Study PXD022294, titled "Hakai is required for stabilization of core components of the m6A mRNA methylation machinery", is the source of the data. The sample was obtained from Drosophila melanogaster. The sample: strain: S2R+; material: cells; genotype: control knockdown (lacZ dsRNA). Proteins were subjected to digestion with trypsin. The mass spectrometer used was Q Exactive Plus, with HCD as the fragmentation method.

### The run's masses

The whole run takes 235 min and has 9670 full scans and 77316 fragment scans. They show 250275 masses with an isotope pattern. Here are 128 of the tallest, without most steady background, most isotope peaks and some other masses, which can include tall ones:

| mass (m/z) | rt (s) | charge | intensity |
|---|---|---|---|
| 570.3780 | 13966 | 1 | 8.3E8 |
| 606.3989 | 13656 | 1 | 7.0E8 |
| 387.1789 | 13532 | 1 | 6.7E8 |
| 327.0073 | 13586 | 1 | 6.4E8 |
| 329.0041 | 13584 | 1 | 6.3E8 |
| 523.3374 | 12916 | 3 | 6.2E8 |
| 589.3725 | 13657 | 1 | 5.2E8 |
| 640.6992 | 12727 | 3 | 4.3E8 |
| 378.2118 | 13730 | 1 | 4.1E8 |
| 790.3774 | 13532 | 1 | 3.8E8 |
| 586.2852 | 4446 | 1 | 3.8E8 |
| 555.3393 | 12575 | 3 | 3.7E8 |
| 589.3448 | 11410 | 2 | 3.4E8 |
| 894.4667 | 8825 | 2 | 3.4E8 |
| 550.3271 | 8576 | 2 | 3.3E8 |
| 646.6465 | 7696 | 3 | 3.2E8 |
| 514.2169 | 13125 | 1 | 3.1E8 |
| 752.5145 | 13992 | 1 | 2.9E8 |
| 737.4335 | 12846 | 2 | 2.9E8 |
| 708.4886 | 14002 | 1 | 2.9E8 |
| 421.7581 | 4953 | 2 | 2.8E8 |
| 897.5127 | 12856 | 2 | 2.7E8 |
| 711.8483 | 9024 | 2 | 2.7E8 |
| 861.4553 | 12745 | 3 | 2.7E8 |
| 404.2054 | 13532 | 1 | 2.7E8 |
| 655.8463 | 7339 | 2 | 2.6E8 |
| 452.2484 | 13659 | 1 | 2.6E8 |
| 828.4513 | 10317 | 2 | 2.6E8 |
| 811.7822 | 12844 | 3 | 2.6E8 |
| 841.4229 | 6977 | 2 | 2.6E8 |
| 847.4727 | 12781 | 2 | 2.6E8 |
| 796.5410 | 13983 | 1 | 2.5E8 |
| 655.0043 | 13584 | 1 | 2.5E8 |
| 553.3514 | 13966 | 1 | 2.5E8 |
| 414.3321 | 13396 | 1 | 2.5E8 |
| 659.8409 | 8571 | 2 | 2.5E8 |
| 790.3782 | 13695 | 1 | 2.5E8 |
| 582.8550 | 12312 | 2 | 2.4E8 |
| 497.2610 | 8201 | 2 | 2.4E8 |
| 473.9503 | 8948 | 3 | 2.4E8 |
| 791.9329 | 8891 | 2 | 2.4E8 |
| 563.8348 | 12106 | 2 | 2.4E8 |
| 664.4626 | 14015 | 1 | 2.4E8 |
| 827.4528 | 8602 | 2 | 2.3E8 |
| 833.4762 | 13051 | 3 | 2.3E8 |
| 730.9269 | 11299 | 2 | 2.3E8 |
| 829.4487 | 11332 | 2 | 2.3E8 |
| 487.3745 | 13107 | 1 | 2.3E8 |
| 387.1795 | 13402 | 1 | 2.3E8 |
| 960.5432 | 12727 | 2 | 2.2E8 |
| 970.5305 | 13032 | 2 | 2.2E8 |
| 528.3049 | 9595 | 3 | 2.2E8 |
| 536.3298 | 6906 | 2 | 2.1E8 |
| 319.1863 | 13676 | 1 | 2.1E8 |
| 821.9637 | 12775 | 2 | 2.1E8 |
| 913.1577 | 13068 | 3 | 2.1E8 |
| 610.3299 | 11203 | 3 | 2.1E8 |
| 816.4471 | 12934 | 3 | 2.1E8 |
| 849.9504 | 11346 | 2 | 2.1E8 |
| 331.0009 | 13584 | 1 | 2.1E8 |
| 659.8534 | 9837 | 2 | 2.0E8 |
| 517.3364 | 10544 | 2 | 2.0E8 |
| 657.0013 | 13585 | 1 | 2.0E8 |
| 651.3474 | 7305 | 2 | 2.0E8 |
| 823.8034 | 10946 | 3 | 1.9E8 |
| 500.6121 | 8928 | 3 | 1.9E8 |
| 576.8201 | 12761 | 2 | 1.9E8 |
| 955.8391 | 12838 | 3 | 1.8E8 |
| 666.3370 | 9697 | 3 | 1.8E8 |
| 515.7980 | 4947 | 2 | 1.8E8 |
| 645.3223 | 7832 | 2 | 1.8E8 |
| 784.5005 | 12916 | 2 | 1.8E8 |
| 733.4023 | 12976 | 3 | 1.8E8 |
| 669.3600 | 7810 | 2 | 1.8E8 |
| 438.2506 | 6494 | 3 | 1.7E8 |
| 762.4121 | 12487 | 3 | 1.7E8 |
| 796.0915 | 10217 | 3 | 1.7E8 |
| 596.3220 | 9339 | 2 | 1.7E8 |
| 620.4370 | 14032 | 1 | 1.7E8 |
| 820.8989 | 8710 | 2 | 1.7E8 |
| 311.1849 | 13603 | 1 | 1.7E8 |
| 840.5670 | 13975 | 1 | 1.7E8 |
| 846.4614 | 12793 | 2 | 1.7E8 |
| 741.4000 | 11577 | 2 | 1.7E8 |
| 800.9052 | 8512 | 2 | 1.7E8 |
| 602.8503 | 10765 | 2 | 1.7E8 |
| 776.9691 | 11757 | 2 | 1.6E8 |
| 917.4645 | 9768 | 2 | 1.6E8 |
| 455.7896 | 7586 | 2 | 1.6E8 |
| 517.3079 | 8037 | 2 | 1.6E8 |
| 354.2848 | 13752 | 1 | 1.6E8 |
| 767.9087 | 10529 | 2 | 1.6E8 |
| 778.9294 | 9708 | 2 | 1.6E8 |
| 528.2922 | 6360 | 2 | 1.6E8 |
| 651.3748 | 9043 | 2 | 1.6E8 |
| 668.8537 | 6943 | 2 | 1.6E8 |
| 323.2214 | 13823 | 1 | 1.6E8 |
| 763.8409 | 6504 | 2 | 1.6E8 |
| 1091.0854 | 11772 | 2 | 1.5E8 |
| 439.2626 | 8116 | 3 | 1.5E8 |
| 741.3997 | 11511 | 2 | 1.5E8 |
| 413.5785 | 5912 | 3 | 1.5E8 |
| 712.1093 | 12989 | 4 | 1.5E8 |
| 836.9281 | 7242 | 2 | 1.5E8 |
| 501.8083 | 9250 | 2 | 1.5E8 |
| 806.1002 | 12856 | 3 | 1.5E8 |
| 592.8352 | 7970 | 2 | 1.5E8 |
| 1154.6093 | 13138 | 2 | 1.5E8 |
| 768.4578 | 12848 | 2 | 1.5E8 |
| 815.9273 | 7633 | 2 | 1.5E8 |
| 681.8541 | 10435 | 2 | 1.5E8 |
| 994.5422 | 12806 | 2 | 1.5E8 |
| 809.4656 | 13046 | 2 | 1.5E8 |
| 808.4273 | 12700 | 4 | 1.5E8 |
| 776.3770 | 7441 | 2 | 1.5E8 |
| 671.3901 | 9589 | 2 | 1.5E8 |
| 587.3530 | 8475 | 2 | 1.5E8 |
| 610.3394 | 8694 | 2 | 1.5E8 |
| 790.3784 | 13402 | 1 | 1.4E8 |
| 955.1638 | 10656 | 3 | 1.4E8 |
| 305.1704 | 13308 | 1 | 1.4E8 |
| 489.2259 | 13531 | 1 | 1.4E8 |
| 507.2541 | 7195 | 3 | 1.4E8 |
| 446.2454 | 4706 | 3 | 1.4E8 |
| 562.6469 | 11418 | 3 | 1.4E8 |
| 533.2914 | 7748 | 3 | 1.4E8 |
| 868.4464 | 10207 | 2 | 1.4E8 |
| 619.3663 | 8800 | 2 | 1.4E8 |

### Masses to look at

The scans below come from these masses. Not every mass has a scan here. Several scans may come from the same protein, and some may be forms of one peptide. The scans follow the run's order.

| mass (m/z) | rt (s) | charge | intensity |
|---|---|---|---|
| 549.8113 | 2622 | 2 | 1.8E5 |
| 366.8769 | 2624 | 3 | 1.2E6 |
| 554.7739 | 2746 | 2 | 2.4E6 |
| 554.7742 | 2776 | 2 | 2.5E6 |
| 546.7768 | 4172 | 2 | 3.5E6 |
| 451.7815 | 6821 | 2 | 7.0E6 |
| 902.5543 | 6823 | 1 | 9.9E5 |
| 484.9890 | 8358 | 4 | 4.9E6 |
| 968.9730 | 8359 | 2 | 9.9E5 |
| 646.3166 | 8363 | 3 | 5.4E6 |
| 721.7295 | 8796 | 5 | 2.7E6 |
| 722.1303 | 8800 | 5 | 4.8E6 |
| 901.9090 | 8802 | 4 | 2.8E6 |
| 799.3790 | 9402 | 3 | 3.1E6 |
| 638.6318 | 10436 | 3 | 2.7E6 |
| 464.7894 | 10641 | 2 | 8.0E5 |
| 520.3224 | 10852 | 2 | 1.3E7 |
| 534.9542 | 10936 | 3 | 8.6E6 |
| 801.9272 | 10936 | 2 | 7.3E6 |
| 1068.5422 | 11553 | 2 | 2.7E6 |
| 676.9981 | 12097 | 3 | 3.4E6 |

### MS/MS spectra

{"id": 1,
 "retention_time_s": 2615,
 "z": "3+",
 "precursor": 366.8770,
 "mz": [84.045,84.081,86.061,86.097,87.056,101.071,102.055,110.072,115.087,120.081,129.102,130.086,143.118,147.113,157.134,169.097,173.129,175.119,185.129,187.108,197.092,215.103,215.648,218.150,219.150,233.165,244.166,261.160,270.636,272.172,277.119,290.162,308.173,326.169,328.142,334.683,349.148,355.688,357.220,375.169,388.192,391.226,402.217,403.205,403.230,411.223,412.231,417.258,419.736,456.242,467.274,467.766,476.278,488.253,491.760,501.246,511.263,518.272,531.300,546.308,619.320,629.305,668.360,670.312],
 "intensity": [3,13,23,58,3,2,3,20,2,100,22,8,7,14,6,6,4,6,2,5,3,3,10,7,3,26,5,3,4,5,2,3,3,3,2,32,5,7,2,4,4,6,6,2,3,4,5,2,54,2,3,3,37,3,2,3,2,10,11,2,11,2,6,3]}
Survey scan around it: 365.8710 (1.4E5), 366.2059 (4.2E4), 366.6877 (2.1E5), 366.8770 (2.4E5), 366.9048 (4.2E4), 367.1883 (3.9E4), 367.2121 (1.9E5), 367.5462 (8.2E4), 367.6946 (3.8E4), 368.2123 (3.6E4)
Putative peptide: FLGLHNNRK (confidence 0.99)
From: FI22513p1 (Pdpr, Q9W4K8)
Assignments: imm. K-NH3 = 84.081, imm. L/I = 86.097, imm. N = 87.056, imm. H = 110.072, imm. F = 120.081, y1-H2O+ = 129.102, y1-NH3+ = 130.086, y1+ = 147.113, a2+ = 233.165, b2+ = 261.160, int GLH = 308.173, y5-NH3++ = 326.169, y5++ = 334.683, y6++ = 391.226, y7-NH3++ = 411.223, y3+ = 417.258, y7++ = 419.736, y8-NH3++ = 467.766, y8++ = 476.278, y4+ = 531.300, y5+ = 668.360

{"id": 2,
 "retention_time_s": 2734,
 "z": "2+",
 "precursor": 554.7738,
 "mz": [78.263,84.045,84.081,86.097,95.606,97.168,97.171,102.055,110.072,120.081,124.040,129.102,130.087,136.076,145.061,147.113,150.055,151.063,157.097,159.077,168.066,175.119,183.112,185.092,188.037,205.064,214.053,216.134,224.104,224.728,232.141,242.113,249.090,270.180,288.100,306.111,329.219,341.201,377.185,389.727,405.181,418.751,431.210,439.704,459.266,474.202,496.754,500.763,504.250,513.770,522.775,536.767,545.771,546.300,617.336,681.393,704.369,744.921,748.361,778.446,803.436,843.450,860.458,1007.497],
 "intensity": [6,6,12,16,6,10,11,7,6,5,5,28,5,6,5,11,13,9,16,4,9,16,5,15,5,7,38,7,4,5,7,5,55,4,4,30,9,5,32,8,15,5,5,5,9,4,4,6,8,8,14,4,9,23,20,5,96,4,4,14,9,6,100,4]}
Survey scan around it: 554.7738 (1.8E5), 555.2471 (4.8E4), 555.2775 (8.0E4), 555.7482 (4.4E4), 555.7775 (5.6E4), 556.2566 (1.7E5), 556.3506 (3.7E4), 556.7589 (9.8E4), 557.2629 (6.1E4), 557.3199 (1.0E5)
Putative peptide: TM[Oxidation]GVSASGGIGR (confidence 0.99)
From: FI22513p1 (Pdpr, Q9W4K8)
Assignments: imm. L/I = 86.097, int GV-CO = 129.102, int SG = 145.061, int GV = 157.097, int SA = 159.077, y1+ = 175.119, b2-CH4SO+ = 185.092, int M[Oxidation]G = 205.064, y2+ = 232.141, b3-CH4SO+ = 242.113, b2+ = 249.090, b3-H2O+ = 288.100, b3+ = 306.111, a4+ = 377.185, b4+ = 405.181, y5+ = 459.266, b5-H2O+ = 474.202, y11++ = 504.250, p-CH4SO++ = 522.775, p-H2O++ = 545.771, y6+ = 546.300, y7+ = 617.336, y8+ = 704.369, y9+ = 803.436, y10+ = 860.458, y11+ = 1007.497

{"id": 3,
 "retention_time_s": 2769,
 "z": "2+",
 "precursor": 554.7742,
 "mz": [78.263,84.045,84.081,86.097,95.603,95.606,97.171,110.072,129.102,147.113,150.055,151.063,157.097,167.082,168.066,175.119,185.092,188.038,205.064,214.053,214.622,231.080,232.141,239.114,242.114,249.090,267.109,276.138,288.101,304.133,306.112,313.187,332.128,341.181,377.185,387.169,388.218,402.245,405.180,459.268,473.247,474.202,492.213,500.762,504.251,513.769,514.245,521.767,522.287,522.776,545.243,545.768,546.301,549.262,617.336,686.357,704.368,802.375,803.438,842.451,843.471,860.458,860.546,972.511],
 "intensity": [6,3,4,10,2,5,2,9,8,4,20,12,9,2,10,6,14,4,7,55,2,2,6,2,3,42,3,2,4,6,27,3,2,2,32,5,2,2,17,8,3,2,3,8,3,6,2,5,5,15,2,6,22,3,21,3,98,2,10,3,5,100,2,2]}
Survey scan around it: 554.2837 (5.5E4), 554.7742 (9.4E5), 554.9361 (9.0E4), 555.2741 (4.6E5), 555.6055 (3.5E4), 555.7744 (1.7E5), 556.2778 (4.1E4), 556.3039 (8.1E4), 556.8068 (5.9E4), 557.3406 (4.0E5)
The same precursor as scan 2. Recurring here: that scan's y2+, y5+, y6+, y7+, y8+, y9+, y10+ and y11++.
Putative peptide: TM[Oxidation]GVSASGGIGR (confidence 0.99)
From: FI22513p1 (Pdpr, Q9W4K8)
Assignments: imm. L/I = 86.097, int GV-CO = 129.102, int GV = 157.097, y1+ = 175.119, b2-CH4SO+ = 185.092, int M[Oxidation]G = 205.064, b2-H2O+ = 231.080, y2+ = 232.141, b3-CH4SO+ = 242.114, b2+ = 249.090, b3-H2O+ = 288.101, int M[Oxidation]GV = 304.133, b3+ = 306.112, b4-CH4SO+ = 341.181, a4+ = 377.185, b4-H2O+ = 387.169, y4+ = 402.245, b4+ = 405.180, y5+ = 459.268, b5-H2O+ = 474.202, b5+ = 492.213, y11++ = 504.251, p-CH4SO++ = 522.776, b6-H2O+ = 545.243, p-H2O++ = 545.768, y6+ = 546.301, y7+ = 617.336, y8-H2O+ = 686.357, y8+ = 704.368, y9+ = 803.438, y10-H2O+ = 842.451, y10+ = 860.458

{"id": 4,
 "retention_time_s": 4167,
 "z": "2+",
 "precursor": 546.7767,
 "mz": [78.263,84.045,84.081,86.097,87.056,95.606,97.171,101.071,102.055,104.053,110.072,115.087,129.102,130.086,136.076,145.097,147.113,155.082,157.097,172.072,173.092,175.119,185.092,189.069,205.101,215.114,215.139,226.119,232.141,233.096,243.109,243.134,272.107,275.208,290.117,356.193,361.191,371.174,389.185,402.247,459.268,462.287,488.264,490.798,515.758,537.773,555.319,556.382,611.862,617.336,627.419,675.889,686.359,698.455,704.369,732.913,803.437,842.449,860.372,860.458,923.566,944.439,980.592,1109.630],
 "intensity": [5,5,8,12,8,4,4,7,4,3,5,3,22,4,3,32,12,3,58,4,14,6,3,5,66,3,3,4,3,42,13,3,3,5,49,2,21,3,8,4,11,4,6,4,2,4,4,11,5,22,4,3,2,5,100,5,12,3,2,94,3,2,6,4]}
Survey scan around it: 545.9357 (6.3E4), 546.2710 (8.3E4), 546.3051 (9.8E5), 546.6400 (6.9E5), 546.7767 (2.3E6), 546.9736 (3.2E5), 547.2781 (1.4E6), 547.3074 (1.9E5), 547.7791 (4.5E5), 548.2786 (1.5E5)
Against scan 2, this peptide measures about 15.99 Da lighter. Shared peaks include scan 2's y1+, y2+, y5+, y7+, y8+, y9+ and y10+. Moved by the same mass: scan 2's b2+ to 233.096, b3+ to 290.117, b4+ to 389.185.
Putative peptide: TMGVSASGGIGR (confidence 0.99)
From: FI22513p1 (Pdpr, Q9W4K8)
Assignments: imm. L/I = 86.097, imm. M = 104.053, int GV-CO = 129.102, int GV = 157.097, y1+ = 175.119, int MG = 189.069, a2+ = 205.101, y2-NH3+ = 215.114, y2+ = 232.141, b2+ = 233.096, b3-H2O+ = 272.107, b3+ = 290.117, a4+ = 361.191, b4-H2O+ = 371.174, b4+ = 389.185, y4+ = 402.247, y5+ = 459.268, p-H2O++ = 537.773, y7+ = 617.336, y8-H2O+ = 686.359, y8+ = 704.369, y9+ = 803.437, y10-H2O+ = 842.449, y10+ = 860.458
Probably co-isolated: TANGAIEGPQAAPAIKK, charge 3, m/z 546.31; its peaks: y1+ = 147.113, b2+ = 173.092, y2+ = 275.208, y5+ = 556.382, y6+ = 627.419, y7+ = 698.455, y9+ = 923.566, y10+ = 980.592, y11+ = 1109.630

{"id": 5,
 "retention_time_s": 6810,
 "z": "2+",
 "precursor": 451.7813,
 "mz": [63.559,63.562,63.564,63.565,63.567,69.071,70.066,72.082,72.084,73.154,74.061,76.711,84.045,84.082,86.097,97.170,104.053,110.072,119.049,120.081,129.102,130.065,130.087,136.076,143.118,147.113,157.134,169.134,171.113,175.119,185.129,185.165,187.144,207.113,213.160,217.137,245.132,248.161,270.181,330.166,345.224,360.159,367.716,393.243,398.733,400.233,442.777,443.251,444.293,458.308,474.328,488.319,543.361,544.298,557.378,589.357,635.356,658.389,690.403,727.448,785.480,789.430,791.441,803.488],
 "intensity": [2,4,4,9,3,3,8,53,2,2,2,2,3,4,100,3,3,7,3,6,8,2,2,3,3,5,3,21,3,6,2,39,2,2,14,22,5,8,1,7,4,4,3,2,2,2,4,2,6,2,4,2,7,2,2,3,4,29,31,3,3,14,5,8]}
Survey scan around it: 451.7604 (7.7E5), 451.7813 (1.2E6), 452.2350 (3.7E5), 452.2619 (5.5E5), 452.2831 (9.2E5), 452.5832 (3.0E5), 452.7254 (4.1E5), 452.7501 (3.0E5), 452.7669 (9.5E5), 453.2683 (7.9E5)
Putative peptide: VLTDLITK (confidence 0.99)
From: FI22513p1 (Pdpr, Q9W4K8)
Assignments: imm. V = 72.082, imm. T = 74.061, imm. K-NH3 = 84.082, imm. L/I = 86.097, y1-H2O+ = 129.102, y1-NH3+ = 130.087, y1+ = 147.113, a2+ = 185.165, b2+ = 213.160, y2+ = 248.161, int LTD = 330.166, y7-H2O++ = 393.243, p-H2O++ = 442.777, int LTDL = 443.251, y4+ = 474.328, y5+ = 589.357, y6+ = 690.403, y7-H2O+ = 785.480, y7+ = 803.488
Probably co-isolated: IGVM[Oxidation]SLIR, charge 2, m/z 452.77; its peaks: b2+ = 171.113, y1+ = 175.119, b3+ = 270.181, y4+ = 488.319, y5+ = 635.356, y7+ = 791.441

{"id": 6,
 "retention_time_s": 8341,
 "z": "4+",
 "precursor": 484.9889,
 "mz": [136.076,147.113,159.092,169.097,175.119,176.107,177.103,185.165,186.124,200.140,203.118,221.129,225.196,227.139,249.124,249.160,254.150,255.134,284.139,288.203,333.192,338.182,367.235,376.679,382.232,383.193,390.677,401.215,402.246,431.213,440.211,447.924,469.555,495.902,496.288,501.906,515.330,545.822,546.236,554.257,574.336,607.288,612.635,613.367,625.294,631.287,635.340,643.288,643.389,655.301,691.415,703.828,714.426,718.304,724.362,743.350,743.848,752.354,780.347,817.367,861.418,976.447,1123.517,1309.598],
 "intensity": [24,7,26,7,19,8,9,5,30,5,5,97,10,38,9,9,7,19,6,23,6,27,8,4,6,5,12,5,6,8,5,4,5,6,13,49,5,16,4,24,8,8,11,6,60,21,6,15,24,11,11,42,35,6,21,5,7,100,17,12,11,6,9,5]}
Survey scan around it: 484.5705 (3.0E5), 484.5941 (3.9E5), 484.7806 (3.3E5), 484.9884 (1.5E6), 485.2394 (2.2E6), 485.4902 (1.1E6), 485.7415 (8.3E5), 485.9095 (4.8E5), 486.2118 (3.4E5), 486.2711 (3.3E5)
Putative peptide: TFGKPPWFDHVASEYR (confidence 0.99)
From: FI22513p1 (Pdpr, Q9W4K8)
Assignments: imm. Y = 136.076, imm. W = 159.092, y1+ = 175.119, int GK = 186.124, a2+ = 221.129, b2+ = 249.124, int PW = 284.139, int FGK = 333.192, y2+ = 338.182, y7++ = 431.213, y11+++ = 469.555, y12+++ = 501.906, int PWFD = 546.236, y4+ = 554.257, b10++ = 607.288, y15+++ = 612.635, y5+ = 625.294, int PPWFD = 643.288, y10++ = 655.301, y11++ = 703.828, y6+ = 724.362, y12-H2O++ = 743.350, y12-NH3++ = 743.848, y12++ = 752.354, int PPWFDH = 780.347, y7+ = 861.418, y8+ = 976.447, y9+ = 1123.517, y10+ = 1309.598

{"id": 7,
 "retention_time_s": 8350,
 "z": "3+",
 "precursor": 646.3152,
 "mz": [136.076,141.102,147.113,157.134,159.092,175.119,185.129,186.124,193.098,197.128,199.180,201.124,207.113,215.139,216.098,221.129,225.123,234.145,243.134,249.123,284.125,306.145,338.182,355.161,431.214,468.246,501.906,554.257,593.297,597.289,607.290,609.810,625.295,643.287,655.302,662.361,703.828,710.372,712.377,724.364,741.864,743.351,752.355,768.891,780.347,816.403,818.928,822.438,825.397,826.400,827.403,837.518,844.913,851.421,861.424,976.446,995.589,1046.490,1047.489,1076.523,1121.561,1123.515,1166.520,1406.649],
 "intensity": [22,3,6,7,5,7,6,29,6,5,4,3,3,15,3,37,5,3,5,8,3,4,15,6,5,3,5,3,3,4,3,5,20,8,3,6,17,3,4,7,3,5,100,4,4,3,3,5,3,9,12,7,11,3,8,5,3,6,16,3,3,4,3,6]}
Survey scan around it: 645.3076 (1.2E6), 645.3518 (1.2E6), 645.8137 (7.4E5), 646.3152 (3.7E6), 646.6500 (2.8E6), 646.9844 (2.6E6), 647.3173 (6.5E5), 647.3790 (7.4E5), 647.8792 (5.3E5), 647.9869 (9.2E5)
Same neutral mass as scan 6, at another charge and at about the same time. Recurring here: scan 6's y6+, y7+, y7++, y8+, y9+, y10++, y11++ and y12++.
Putative peptide: TFGKPPWFDHVASEYR (confidence 0.99)
From: FI22513p1 (Pdpr, Q9W4K8)
Assignments: imm. Y = 136.076, imm. W = 159.092, y1+ = 175.119, int GK = 186.124, a2+ = 221.129, b2+ = 249.123, b3+ = 306.145, y2+ = 338.182, y7++ = 431.214, y4+ = 554.257, b10++ = 607.290, y5+ = 625.295, int PPWFD = 643.287, y10++ = 655.302, y11++ = 703.828, y6+ = 724.364, y12-H2O++ = 743.351, y12++ = 752.355, int PPWFDH = 780.347, y13++ = 816.403, y14++ = 844.913, y7+ = 861.424, y8+ = 976.446, b9+ = 1076.523, y9+ = 1123.515, y11+ = 1406.649

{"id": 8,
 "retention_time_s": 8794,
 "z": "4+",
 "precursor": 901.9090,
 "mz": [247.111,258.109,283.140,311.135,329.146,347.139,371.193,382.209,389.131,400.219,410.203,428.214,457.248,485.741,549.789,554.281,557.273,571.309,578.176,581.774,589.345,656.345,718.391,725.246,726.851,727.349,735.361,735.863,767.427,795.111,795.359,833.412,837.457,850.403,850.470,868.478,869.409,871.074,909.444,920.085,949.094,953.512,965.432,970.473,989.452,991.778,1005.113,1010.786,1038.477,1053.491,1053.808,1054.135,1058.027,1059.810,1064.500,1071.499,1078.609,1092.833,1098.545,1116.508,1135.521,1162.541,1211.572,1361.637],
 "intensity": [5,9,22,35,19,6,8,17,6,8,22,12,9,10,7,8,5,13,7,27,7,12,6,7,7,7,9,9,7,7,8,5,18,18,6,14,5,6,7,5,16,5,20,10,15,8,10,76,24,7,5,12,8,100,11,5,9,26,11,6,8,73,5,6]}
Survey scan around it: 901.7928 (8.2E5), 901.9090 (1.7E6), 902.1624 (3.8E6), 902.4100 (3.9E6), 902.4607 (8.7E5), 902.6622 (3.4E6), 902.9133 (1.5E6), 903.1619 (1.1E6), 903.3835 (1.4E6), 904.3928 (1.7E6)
Putative peptide: EAGAVFGQSM[Oxidation]GYERPNYFDQQDKHDEFGLPR (confidence 0.99)
From: FI22513p1 (Pdpr, Q9W4K8)
Assignments: b3+ = 258.109, b4-H2O+ = 311.135, b4+ = 329.146, a5+ = 400.219, b5-H2O+ = 410.203, b5+ = 428.214, y8++ = 485.741, y9++ = 549.789, b6-H2O+ = 557.273, y5+ = 589.345, y6+ = 718.391, y12-NH3++ = 726.851, y12-NH3++ 13C = 727.349, y12++ = 735.361, y12++ 13C = 735.863, y7+ = 833.412, y21+++ = 871.074, y22+++ = 920.085, y23+++ = 949.094, y8+ = 970.473, y24+++ = 991.778, y25+++ = 1010.786, y17++ = 1053.491, y26+++ = 1059.810, y27+++ = 1092.833, y28+++ = 1116.508, y29+++ = 1135.521

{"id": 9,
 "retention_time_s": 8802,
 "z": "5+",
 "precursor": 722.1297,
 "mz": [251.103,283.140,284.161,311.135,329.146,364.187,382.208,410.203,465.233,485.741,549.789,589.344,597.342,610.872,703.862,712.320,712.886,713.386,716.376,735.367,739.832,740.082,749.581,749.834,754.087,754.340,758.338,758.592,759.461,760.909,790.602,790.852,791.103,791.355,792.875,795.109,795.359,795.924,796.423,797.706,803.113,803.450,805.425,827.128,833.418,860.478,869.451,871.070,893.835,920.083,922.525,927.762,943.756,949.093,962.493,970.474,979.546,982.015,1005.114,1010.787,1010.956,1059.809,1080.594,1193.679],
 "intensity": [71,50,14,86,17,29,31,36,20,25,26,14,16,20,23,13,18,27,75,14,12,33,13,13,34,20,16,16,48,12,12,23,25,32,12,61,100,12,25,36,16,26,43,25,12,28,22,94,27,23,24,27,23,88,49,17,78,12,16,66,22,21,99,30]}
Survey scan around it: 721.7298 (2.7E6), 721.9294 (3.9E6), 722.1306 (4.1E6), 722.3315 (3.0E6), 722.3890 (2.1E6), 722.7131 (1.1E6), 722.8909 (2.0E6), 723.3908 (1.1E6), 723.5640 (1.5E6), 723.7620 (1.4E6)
Putative peptide: EAGAVFGQSM[Oxidation]GYERPNYFDQQDKHDEFGLPR selected as M+2 (confidence 0.80) or EAGAVFGQSM[Oxidation]GYERPN[Deamidated]YFDQQDKHDEFGLPR selected as M+1 (confidence 0.05)
From: FI22513p1 (Pdpr, Q9W4K8)
Assignments, assuming the first: b4-H2O+ = 311.135, b4+ = 329.146, b5-H2O+ = 410.203, y8++ = 485.741, y9++ = 549.789, y5+ = 589.344, y12++ = 735.367, y13++ = 792.875, y19+++ = 797.706, y7+ = 833.418, y21+++ = 871.070, y22+++ = 920.083, y23+++ = 949.093, y8+ = 970.474, y25+++ = 1010.787, b18++ = 1010.956, y26+++ = 1059.809

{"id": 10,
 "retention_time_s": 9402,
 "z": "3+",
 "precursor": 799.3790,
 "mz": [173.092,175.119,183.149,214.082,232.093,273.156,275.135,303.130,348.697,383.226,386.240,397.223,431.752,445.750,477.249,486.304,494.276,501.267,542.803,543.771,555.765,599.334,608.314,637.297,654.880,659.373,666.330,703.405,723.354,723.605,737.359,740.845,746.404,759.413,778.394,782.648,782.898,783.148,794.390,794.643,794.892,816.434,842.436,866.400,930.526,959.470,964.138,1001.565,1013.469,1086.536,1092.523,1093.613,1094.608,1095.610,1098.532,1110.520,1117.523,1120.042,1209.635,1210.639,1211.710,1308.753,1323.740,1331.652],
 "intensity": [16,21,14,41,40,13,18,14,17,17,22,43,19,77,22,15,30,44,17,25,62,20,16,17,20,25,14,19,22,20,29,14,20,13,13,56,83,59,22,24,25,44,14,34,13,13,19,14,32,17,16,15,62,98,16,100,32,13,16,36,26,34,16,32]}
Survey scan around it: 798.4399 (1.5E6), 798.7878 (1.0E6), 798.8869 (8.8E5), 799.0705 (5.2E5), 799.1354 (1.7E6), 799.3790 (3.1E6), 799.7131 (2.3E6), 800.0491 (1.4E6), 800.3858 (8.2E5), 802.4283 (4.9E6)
Putative peptide: EAPGKHFEINYPFEEFQTGR (confidence 0.90)
From: FI22513p1 (Pdpr, Q9W4K8)
Assignments: a2+ = 173.092, y1+ = 175.119, y9++ = 555.765, y5+ = 608.314, y10++ = 637.297, y6+ = 737.359, y7+ = 866.400, y8+ = 1013.469, y18++ = 1098.532, y9+ = 1110.520
Probably co-isolated: VVRPM[Oxidation]PPPPPPPIAALSPGLASSK, charge 3, m/z 798.12; its peaks: b5+ = 599.334, y7+ = 659.373, y8+ = 746.404, y10+ = 930.526, y11+ = 1001.565, y14+ = 1308.753

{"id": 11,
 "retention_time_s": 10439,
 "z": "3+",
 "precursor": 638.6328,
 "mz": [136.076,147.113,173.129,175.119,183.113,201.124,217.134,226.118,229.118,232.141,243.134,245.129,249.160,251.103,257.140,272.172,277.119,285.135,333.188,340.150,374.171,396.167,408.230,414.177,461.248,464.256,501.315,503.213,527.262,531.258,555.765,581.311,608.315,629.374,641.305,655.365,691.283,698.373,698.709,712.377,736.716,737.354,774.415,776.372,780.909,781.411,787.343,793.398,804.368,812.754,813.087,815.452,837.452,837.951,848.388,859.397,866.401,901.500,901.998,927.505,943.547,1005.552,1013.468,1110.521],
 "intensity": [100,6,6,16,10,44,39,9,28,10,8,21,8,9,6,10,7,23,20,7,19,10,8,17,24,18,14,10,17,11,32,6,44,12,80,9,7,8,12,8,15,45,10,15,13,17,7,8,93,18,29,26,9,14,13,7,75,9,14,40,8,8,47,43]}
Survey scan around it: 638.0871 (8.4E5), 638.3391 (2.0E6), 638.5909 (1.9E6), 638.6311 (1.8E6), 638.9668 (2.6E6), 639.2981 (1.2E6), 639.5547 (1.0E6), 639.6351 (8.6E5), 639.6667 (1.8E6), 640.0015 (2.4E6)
Compared with scan 10, the neutral mass is about 482.24 Da lighter. Recurring here: scan 10's y1+, y5+, y6+, y7+, y8+, y9+ and y9++.
Putative peptide: HFEINYPFEEFQTGR (confidence 0.99)
From: FI22513p1 (Pdpr, Q9W4K8)
Assignments: imm. Y = 136.076, y1+ = 175.119, int PF-CO = 217.134, y2+ = 232.141, int EI = 243.134, int PF = 245.129, a2+ = 257.140, int FE = 277.119, b2+ = 285.135, y3+ = 333.188, int PFE = 374.171, b3-H2O+ = 396.167, b3+ = 414.177, y4+ = 461.248, int PFEE = 503.213, b4+ = 527.262, y9++ = 555.765, y5+ = 608.315, b5+ = 641.305, y6+ = 737.354, a6+ = 776.372, b6-NH3+ = 787.343, b6+ = 804.368, y7-H2O+ = 848.388, y7+ = 866.401, y8+ = 1013.468, y9+ = 1110.521

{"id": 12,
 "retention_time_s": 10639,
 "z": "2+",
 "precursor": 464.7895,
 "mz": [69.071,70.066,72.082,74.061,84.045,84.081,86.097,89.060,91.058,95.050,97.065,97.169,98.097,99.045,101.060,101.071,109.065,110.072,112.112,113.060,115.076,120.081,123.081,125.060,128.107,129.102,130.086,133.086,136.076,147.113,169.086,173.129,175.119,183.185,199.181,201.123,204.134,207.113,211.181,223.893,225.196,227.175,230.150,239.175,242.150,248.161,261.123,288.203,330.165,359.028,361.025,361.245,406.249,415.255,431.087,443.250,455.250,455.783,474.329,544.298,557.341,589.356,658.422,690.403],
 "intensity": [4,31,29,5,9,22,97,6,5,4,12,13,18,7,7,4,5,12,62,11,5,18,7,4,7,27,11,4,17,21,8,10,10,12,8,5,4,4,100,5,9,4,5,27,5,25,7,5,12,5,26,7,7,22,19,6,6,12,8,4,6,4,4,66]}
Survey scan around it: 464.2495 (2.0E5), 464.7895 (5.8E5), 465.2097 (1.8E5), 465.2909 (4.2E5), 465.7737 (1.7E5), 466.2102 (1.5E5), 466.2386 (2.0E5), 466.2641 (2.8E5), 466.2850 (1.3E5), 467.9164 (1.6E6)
Against scan 5, this peptide measures about 26.02 Da heavier. Recurring here: that scan's y1+, y2+, y4+, y5+ and y6+. Moved by the same mass: that scan's b2+ to 239.175.
Putative peptide: [Delta:H(2)C(2)]-VLTDLITK (confidence 0.80)
From: FI22513p1 (Pdpr, Q9W4K8), if the peptide is right
Assignments: imm. V = 72.082, imm. T = 74.061, imm. K-NH3 = 84.081, imm. L/I = 86.097, a1+ = 98.097, y1-H2O+ = 129.102, y1-NH3+ = 130.086, y1+ = 147.113, int LI-CO = 199.181, a2+ = 211.181, int LI = 227.175, y2-H2O+ = 230.150, b2+ = 239.175, y2+ = 248.161, int LTD = 330.165, y3+ = 361.245, int LTDL = 443.250, b4+ = 455.250, p-H2O++ = 455.783, y4+ = 474.329, y5+ = 589.356, y6+ = 690.403

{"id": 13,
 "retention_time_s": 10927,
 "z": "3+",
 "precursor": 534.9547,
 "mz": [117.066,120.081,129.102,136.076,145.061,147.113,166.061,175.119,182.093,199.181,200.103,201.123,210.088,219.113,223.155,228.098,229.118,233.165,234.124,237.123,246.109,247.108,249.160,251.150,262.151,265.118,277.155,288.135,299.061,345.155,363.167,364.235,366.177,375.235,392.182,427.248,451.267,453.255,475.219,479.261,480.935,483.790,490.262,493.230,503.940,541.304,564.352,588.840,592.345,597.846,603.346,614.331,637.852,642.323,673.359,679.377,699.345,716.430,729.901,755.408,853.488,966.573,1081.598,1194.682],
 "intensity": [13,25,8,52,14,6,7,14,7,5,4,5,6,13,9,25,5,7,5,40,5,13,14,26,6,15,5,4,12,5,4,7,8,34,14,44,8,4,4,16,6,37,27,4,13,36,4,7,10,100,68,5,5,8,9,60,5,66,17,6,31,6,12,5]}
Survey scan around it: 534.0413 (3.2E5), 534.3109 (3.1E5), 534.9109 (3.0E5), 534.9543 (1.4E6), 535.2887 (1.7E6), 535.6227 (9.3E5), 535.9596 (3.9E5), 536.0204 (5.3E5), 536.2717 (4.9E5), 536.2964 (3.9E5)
Putative peptide: GSTYLDLHILDISR (confidence 0.99)
From: FI22513p1 (Pdpr, Q9W4K8)
Assignments: a2+ = 117.066, imm. Y = 136.076, b2+ = 145.061, y1+ = 175.119, int IS = 201.123, int LH-CO = 223.155, b3-H2O+ = 228.098, int LD = 229.118, y4-NH3++ = 237.123, b3+ = 246.109, int TY-H2O = 247.108, int YL-CO = 249.160, int LH = 251.150, y2+ = 262.151, int TY = 265.118, int YL = 277.155, int LHI = 364.235, int DLH = 366.177, y3+ = 375.235, int YLD = 392.182, y7++ = 427.248, y11+++ = 453.255, int LDLH = 479.261, y8++ = 483.790, y4+ = 490.262, int TYLD = 493.230, y9++ = 541.304, y10-H2O++ = 588.840, y10++ = 597.846, y5+ = 603.346, y11++ = 679.377, y6+ = 716.430, y12++ = 729.901, y7+ = 853.488, y8+ = 966.573, y9+ = 1081.598, y10+ = 1194.682

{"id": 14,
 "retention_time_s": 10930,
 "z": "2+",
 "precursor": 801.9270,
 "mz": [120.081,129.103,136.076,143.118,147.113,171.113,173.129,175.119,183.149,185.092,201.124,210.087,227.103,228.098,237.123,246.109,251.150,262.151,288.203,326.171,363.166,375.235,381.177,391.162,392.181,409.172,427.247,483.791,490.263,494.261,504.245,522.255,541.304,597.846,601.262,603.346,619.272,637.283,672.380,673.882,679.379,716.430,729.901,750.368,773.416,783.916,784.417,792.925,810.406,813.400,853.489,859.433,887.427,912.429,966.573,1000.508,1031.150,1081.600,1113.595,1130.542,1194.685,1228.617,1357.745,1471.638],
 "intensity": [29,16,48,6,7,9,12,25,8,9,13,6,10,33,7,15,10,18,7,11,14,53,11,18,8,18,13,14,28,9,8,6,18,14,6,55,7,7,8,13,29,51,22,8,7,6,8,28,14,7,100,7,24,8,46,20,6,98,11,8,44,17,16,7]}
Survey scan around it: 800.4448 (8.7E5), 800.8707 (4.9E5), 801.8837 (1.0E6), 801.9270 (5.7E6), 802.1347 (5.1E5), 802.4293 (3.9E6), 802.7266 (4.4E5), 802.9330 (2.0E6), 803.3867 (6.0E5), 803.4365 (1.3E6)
Same neutral mass as scan 13, at another charge and at about the same time. Recurring here: scan 13's y8+, y8++, y9+, y9++, y10+, y10++, y11++ and y12++.
Putative peptide: GSTYLDLHILDISR (confidence 0.99)
From: FI22513p1 (Pdpr, Q9W4K8)
Assignments: imm. Y = 136.076, int IS-CO = 173.129, y1+ = 175.119, int IS = 201.124, b3-H2O+ = 228.098, b3+ = 246.109, int LH = 251.150, y2+ = 262.151, y3+ = 375.235, a4+ = 381.177, b4-H2O+ = 391.162, int YLD = 392.181, b4+ = 409.172, y7++ = 427.247, y8++ = 483.791, y4+ = 490.263, a5+ = 494.261, b5-H2O+ = 504.245, b5+ = 522.255, y9++ = 541.304, y10++ = 597.846, y5+ = 603.346, b6-H2O+ = 619.272, b6+ = 637.283, y11++ = 679.379, y6+ = 716.430, y12++ = 729.901, b7+ = 750.368, y13++ = 773.416, p-H2O++ = 792.925, y7+ = 853.489, a8+ = 859.433, b8+ = 887.427, y8+ = 966.573, b9+ = 1000.508, y9+ = 1081.600, b10+ = 1113.595, y10+ = 1194.685, b11+ = 1228.617, y11+ = 1357.745

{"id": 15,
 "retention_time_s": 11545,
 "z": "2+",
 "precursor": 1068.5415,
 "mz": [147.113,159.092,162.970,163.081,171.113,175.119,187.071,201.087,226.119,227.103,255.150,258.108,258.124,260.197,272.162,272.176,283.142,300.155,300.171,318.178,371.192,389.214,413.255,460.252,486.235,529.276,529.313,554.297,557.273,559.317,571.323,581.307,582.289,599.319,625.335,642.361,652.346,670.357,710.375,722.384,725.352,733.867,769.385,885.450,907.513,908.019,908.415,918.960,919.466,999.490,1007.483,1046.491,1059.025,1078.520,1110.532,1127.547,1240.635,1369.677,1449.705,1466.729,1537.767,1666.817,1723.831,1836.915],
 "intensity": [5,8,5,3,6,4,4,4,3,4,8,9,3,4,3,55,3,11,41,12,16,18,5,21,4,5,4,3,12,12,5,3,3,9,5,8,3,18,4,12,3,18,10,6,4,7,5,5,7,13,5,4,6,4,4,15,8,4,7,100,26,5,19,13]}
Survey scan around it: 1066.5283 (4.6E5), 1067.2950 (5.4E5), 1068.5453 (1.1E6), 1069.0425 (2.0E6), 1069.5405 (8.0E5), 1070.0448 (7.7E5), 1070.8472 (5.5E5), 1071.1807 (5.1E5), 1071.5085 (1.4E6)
Putative peptide: WILGEAPEIQNYYVAAGNK (confidence 0.99)
From: FI22513p1 (Pdpr, Q9W4K8)
Assignments: y1+ = 147.113, imm. W = 159.092, int LG = 171.113, int GE = 187.071, int EA = 201.087, int PE = 227.103, int GEA = 258.108, a2+ = 272.176, int LGE = 300.155, b2+ = 300.171, y3+ = 318.178, int EIQ = 371.192, y4+ = 389.214, b3+ = 413.255, y5+ = 460.252, y6+ = 559.317, a5+ = 571.323, b5-H2O+ = 581.307, int PEIQN = 582.289, b5+ = 599.319, a6+ = 642.361, b6-H2O+ = 652.346, b6+ = 670.357, y7+ = 722.384, y13-NH3++ = 725.352, y13++ = 733.867, y14++ = 769.385, y8+ = 885.450, y17++ = 918.960, y17++ 13C = 919.466, y9+ = 999.490, y10-NH3+ = 1110.532, y10+ = 1127.547, y11+ = 1240.635, y12+ = 1369.677, y13-NH3+ = 1449.705, y13+ = 1466.729, y14+ = 1537.767, y15+ = 1666.817, y16+ = 1723.831, y17+ = 1836.915

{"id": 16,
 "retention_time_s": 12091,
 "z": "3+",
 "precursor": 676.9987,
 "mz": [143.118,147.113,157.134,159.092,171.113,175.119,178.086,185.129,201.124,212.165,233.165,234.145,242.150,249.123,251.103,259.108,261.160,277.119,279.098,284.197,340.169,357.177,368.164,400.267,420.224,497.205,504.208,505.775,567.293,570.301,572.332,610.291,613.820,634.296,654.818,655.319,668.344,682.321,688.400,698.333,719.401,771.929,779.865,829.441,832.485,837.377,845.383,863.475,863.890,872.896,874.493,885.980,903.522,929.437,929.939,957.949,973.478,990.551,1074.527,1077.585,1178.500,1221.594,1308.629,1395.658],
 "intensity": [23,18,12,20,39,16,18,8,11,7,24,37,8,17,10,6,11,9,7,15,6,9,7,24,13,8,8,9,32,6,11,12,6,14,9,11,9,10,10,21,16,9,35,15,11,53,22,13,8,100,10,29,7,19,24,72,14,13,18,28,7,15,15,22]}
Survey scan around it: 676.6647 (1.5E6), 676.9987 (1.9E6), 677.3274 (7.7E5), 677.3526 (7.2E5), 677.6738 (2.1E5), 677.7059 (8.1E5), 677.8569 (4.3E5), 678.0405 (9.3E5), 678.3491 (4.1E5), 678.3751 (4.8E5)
Putative peptide: IGIADYSSFTKYDFWSK selected as M+1 (confidence 0.99)
From: FI22513p1 (Pdpr, Q9W4K8)
Assignments: a2+ = 143.118, y1+ = 147.113, int IA-CO = 157.134, imm. W = 159.092, b2+ = 171.113, int IA = 185.129, y2+ = 234.145, int GIA = 242.150, int FT = 249.123, int YS = 251.103, int DY = 279.098, b3+ = 284.197, int GIAD = 357.177, y3+ = 420.224, y4+ = 567.293, y10++ = 654.818, y10++ 13C = 655.319, y5+ = 682.321, y11++ = 698.333, y12++ = 779.865, y13++ = 837.377, y6+ = 845.383, y14-H2O++ = 863.890, y14++ = 872.896, y15++ = 929.437, y15++ 13C = 929.939, y16++ = 957.949, y7+ = 973.478, y8+ = 1074.527, y9+ = 1221.594, y10+ = 1308.629, y11+ = 1395.658

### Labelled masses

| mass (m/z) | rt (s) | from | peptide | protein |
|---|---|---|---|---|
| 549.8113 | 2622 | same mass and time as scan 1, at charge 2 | FLGLHNNRK | Pdpr |
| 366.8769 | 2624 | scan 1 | FLGLHNNRK | Pdpr |
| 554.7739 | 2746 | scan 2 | TM[Oxidation]GVSASGGIGR | Pdpr |
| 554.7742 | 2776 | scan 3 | TM[Oxidation]GVSASGGIGR | Pdpr |
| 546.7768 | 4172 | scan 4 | TMGVSASGGIGR | Pdpr |
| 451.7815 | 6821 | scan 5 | VLTDLITK | Pdpr |
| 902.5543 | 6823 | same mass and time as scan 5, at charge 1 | VLTDLITK | Pdpr |
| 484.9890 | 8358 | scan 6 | TFGKPPWFDHVASEYR | Pdpr |
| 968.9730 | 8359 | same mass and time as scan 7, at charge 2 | TFGKPPWFDHVASEYR | Pdpr |
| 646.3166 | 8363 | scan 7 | TFGKPPWFDHVASEYR | Pdpr |
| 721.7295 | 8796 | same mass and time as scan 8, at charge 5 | EAGAVFGQSM[Oxidation]GYERPNYFDQQDKHDEFGLPR | Pdpr |
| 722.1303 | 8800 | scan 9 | EAGAVFGQSM[Oxidation]GYERPNYFDQQDKHDEFGLPR selected as M+2 (uncertain) | Pdpr |
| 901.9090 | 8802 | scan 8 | EAGAVFGQSM[Oxidation]GYERPNYFDQQDKHDEFGLPR | Pdpr |
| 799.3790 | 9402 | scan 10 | EAPGKHFEINYPFEEFQTGR | Pdpr |
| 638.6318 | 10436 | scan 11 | HFEINYPFEEFQTGR | Pdpr |
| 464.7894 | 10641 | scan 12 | [Delta:H(2)C(2)]-VLTDLITK (uncertain) | Pdpr, if the peptide is right |
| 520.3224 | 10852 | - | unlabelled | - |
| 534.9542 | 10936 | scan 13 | GSTYLDLHILDISR | Pdpr |
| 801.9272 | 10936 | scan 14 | GSTYLDLHILDISR | Pdpr |
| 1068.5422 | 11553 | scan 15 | WILGEAPEIQNYYVAAGNK | Pdpr |
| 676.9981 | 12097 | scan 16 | IGIADYSSFTKYDFWSK selected as M+1 | Pdpr |

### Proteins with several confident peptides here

- Scans 1, 2, 3, 4, 5, 6, 7, 8, 9, 10, 11, 13, 14, 15 and 16: 10 peptides of FI22513p1 (Pdpr, Q9W4K8). These scans cover residues 394-455, 463-482, 495-525, 533-548 and 554-570 of its 939 residues. Scan 12 may belong here too.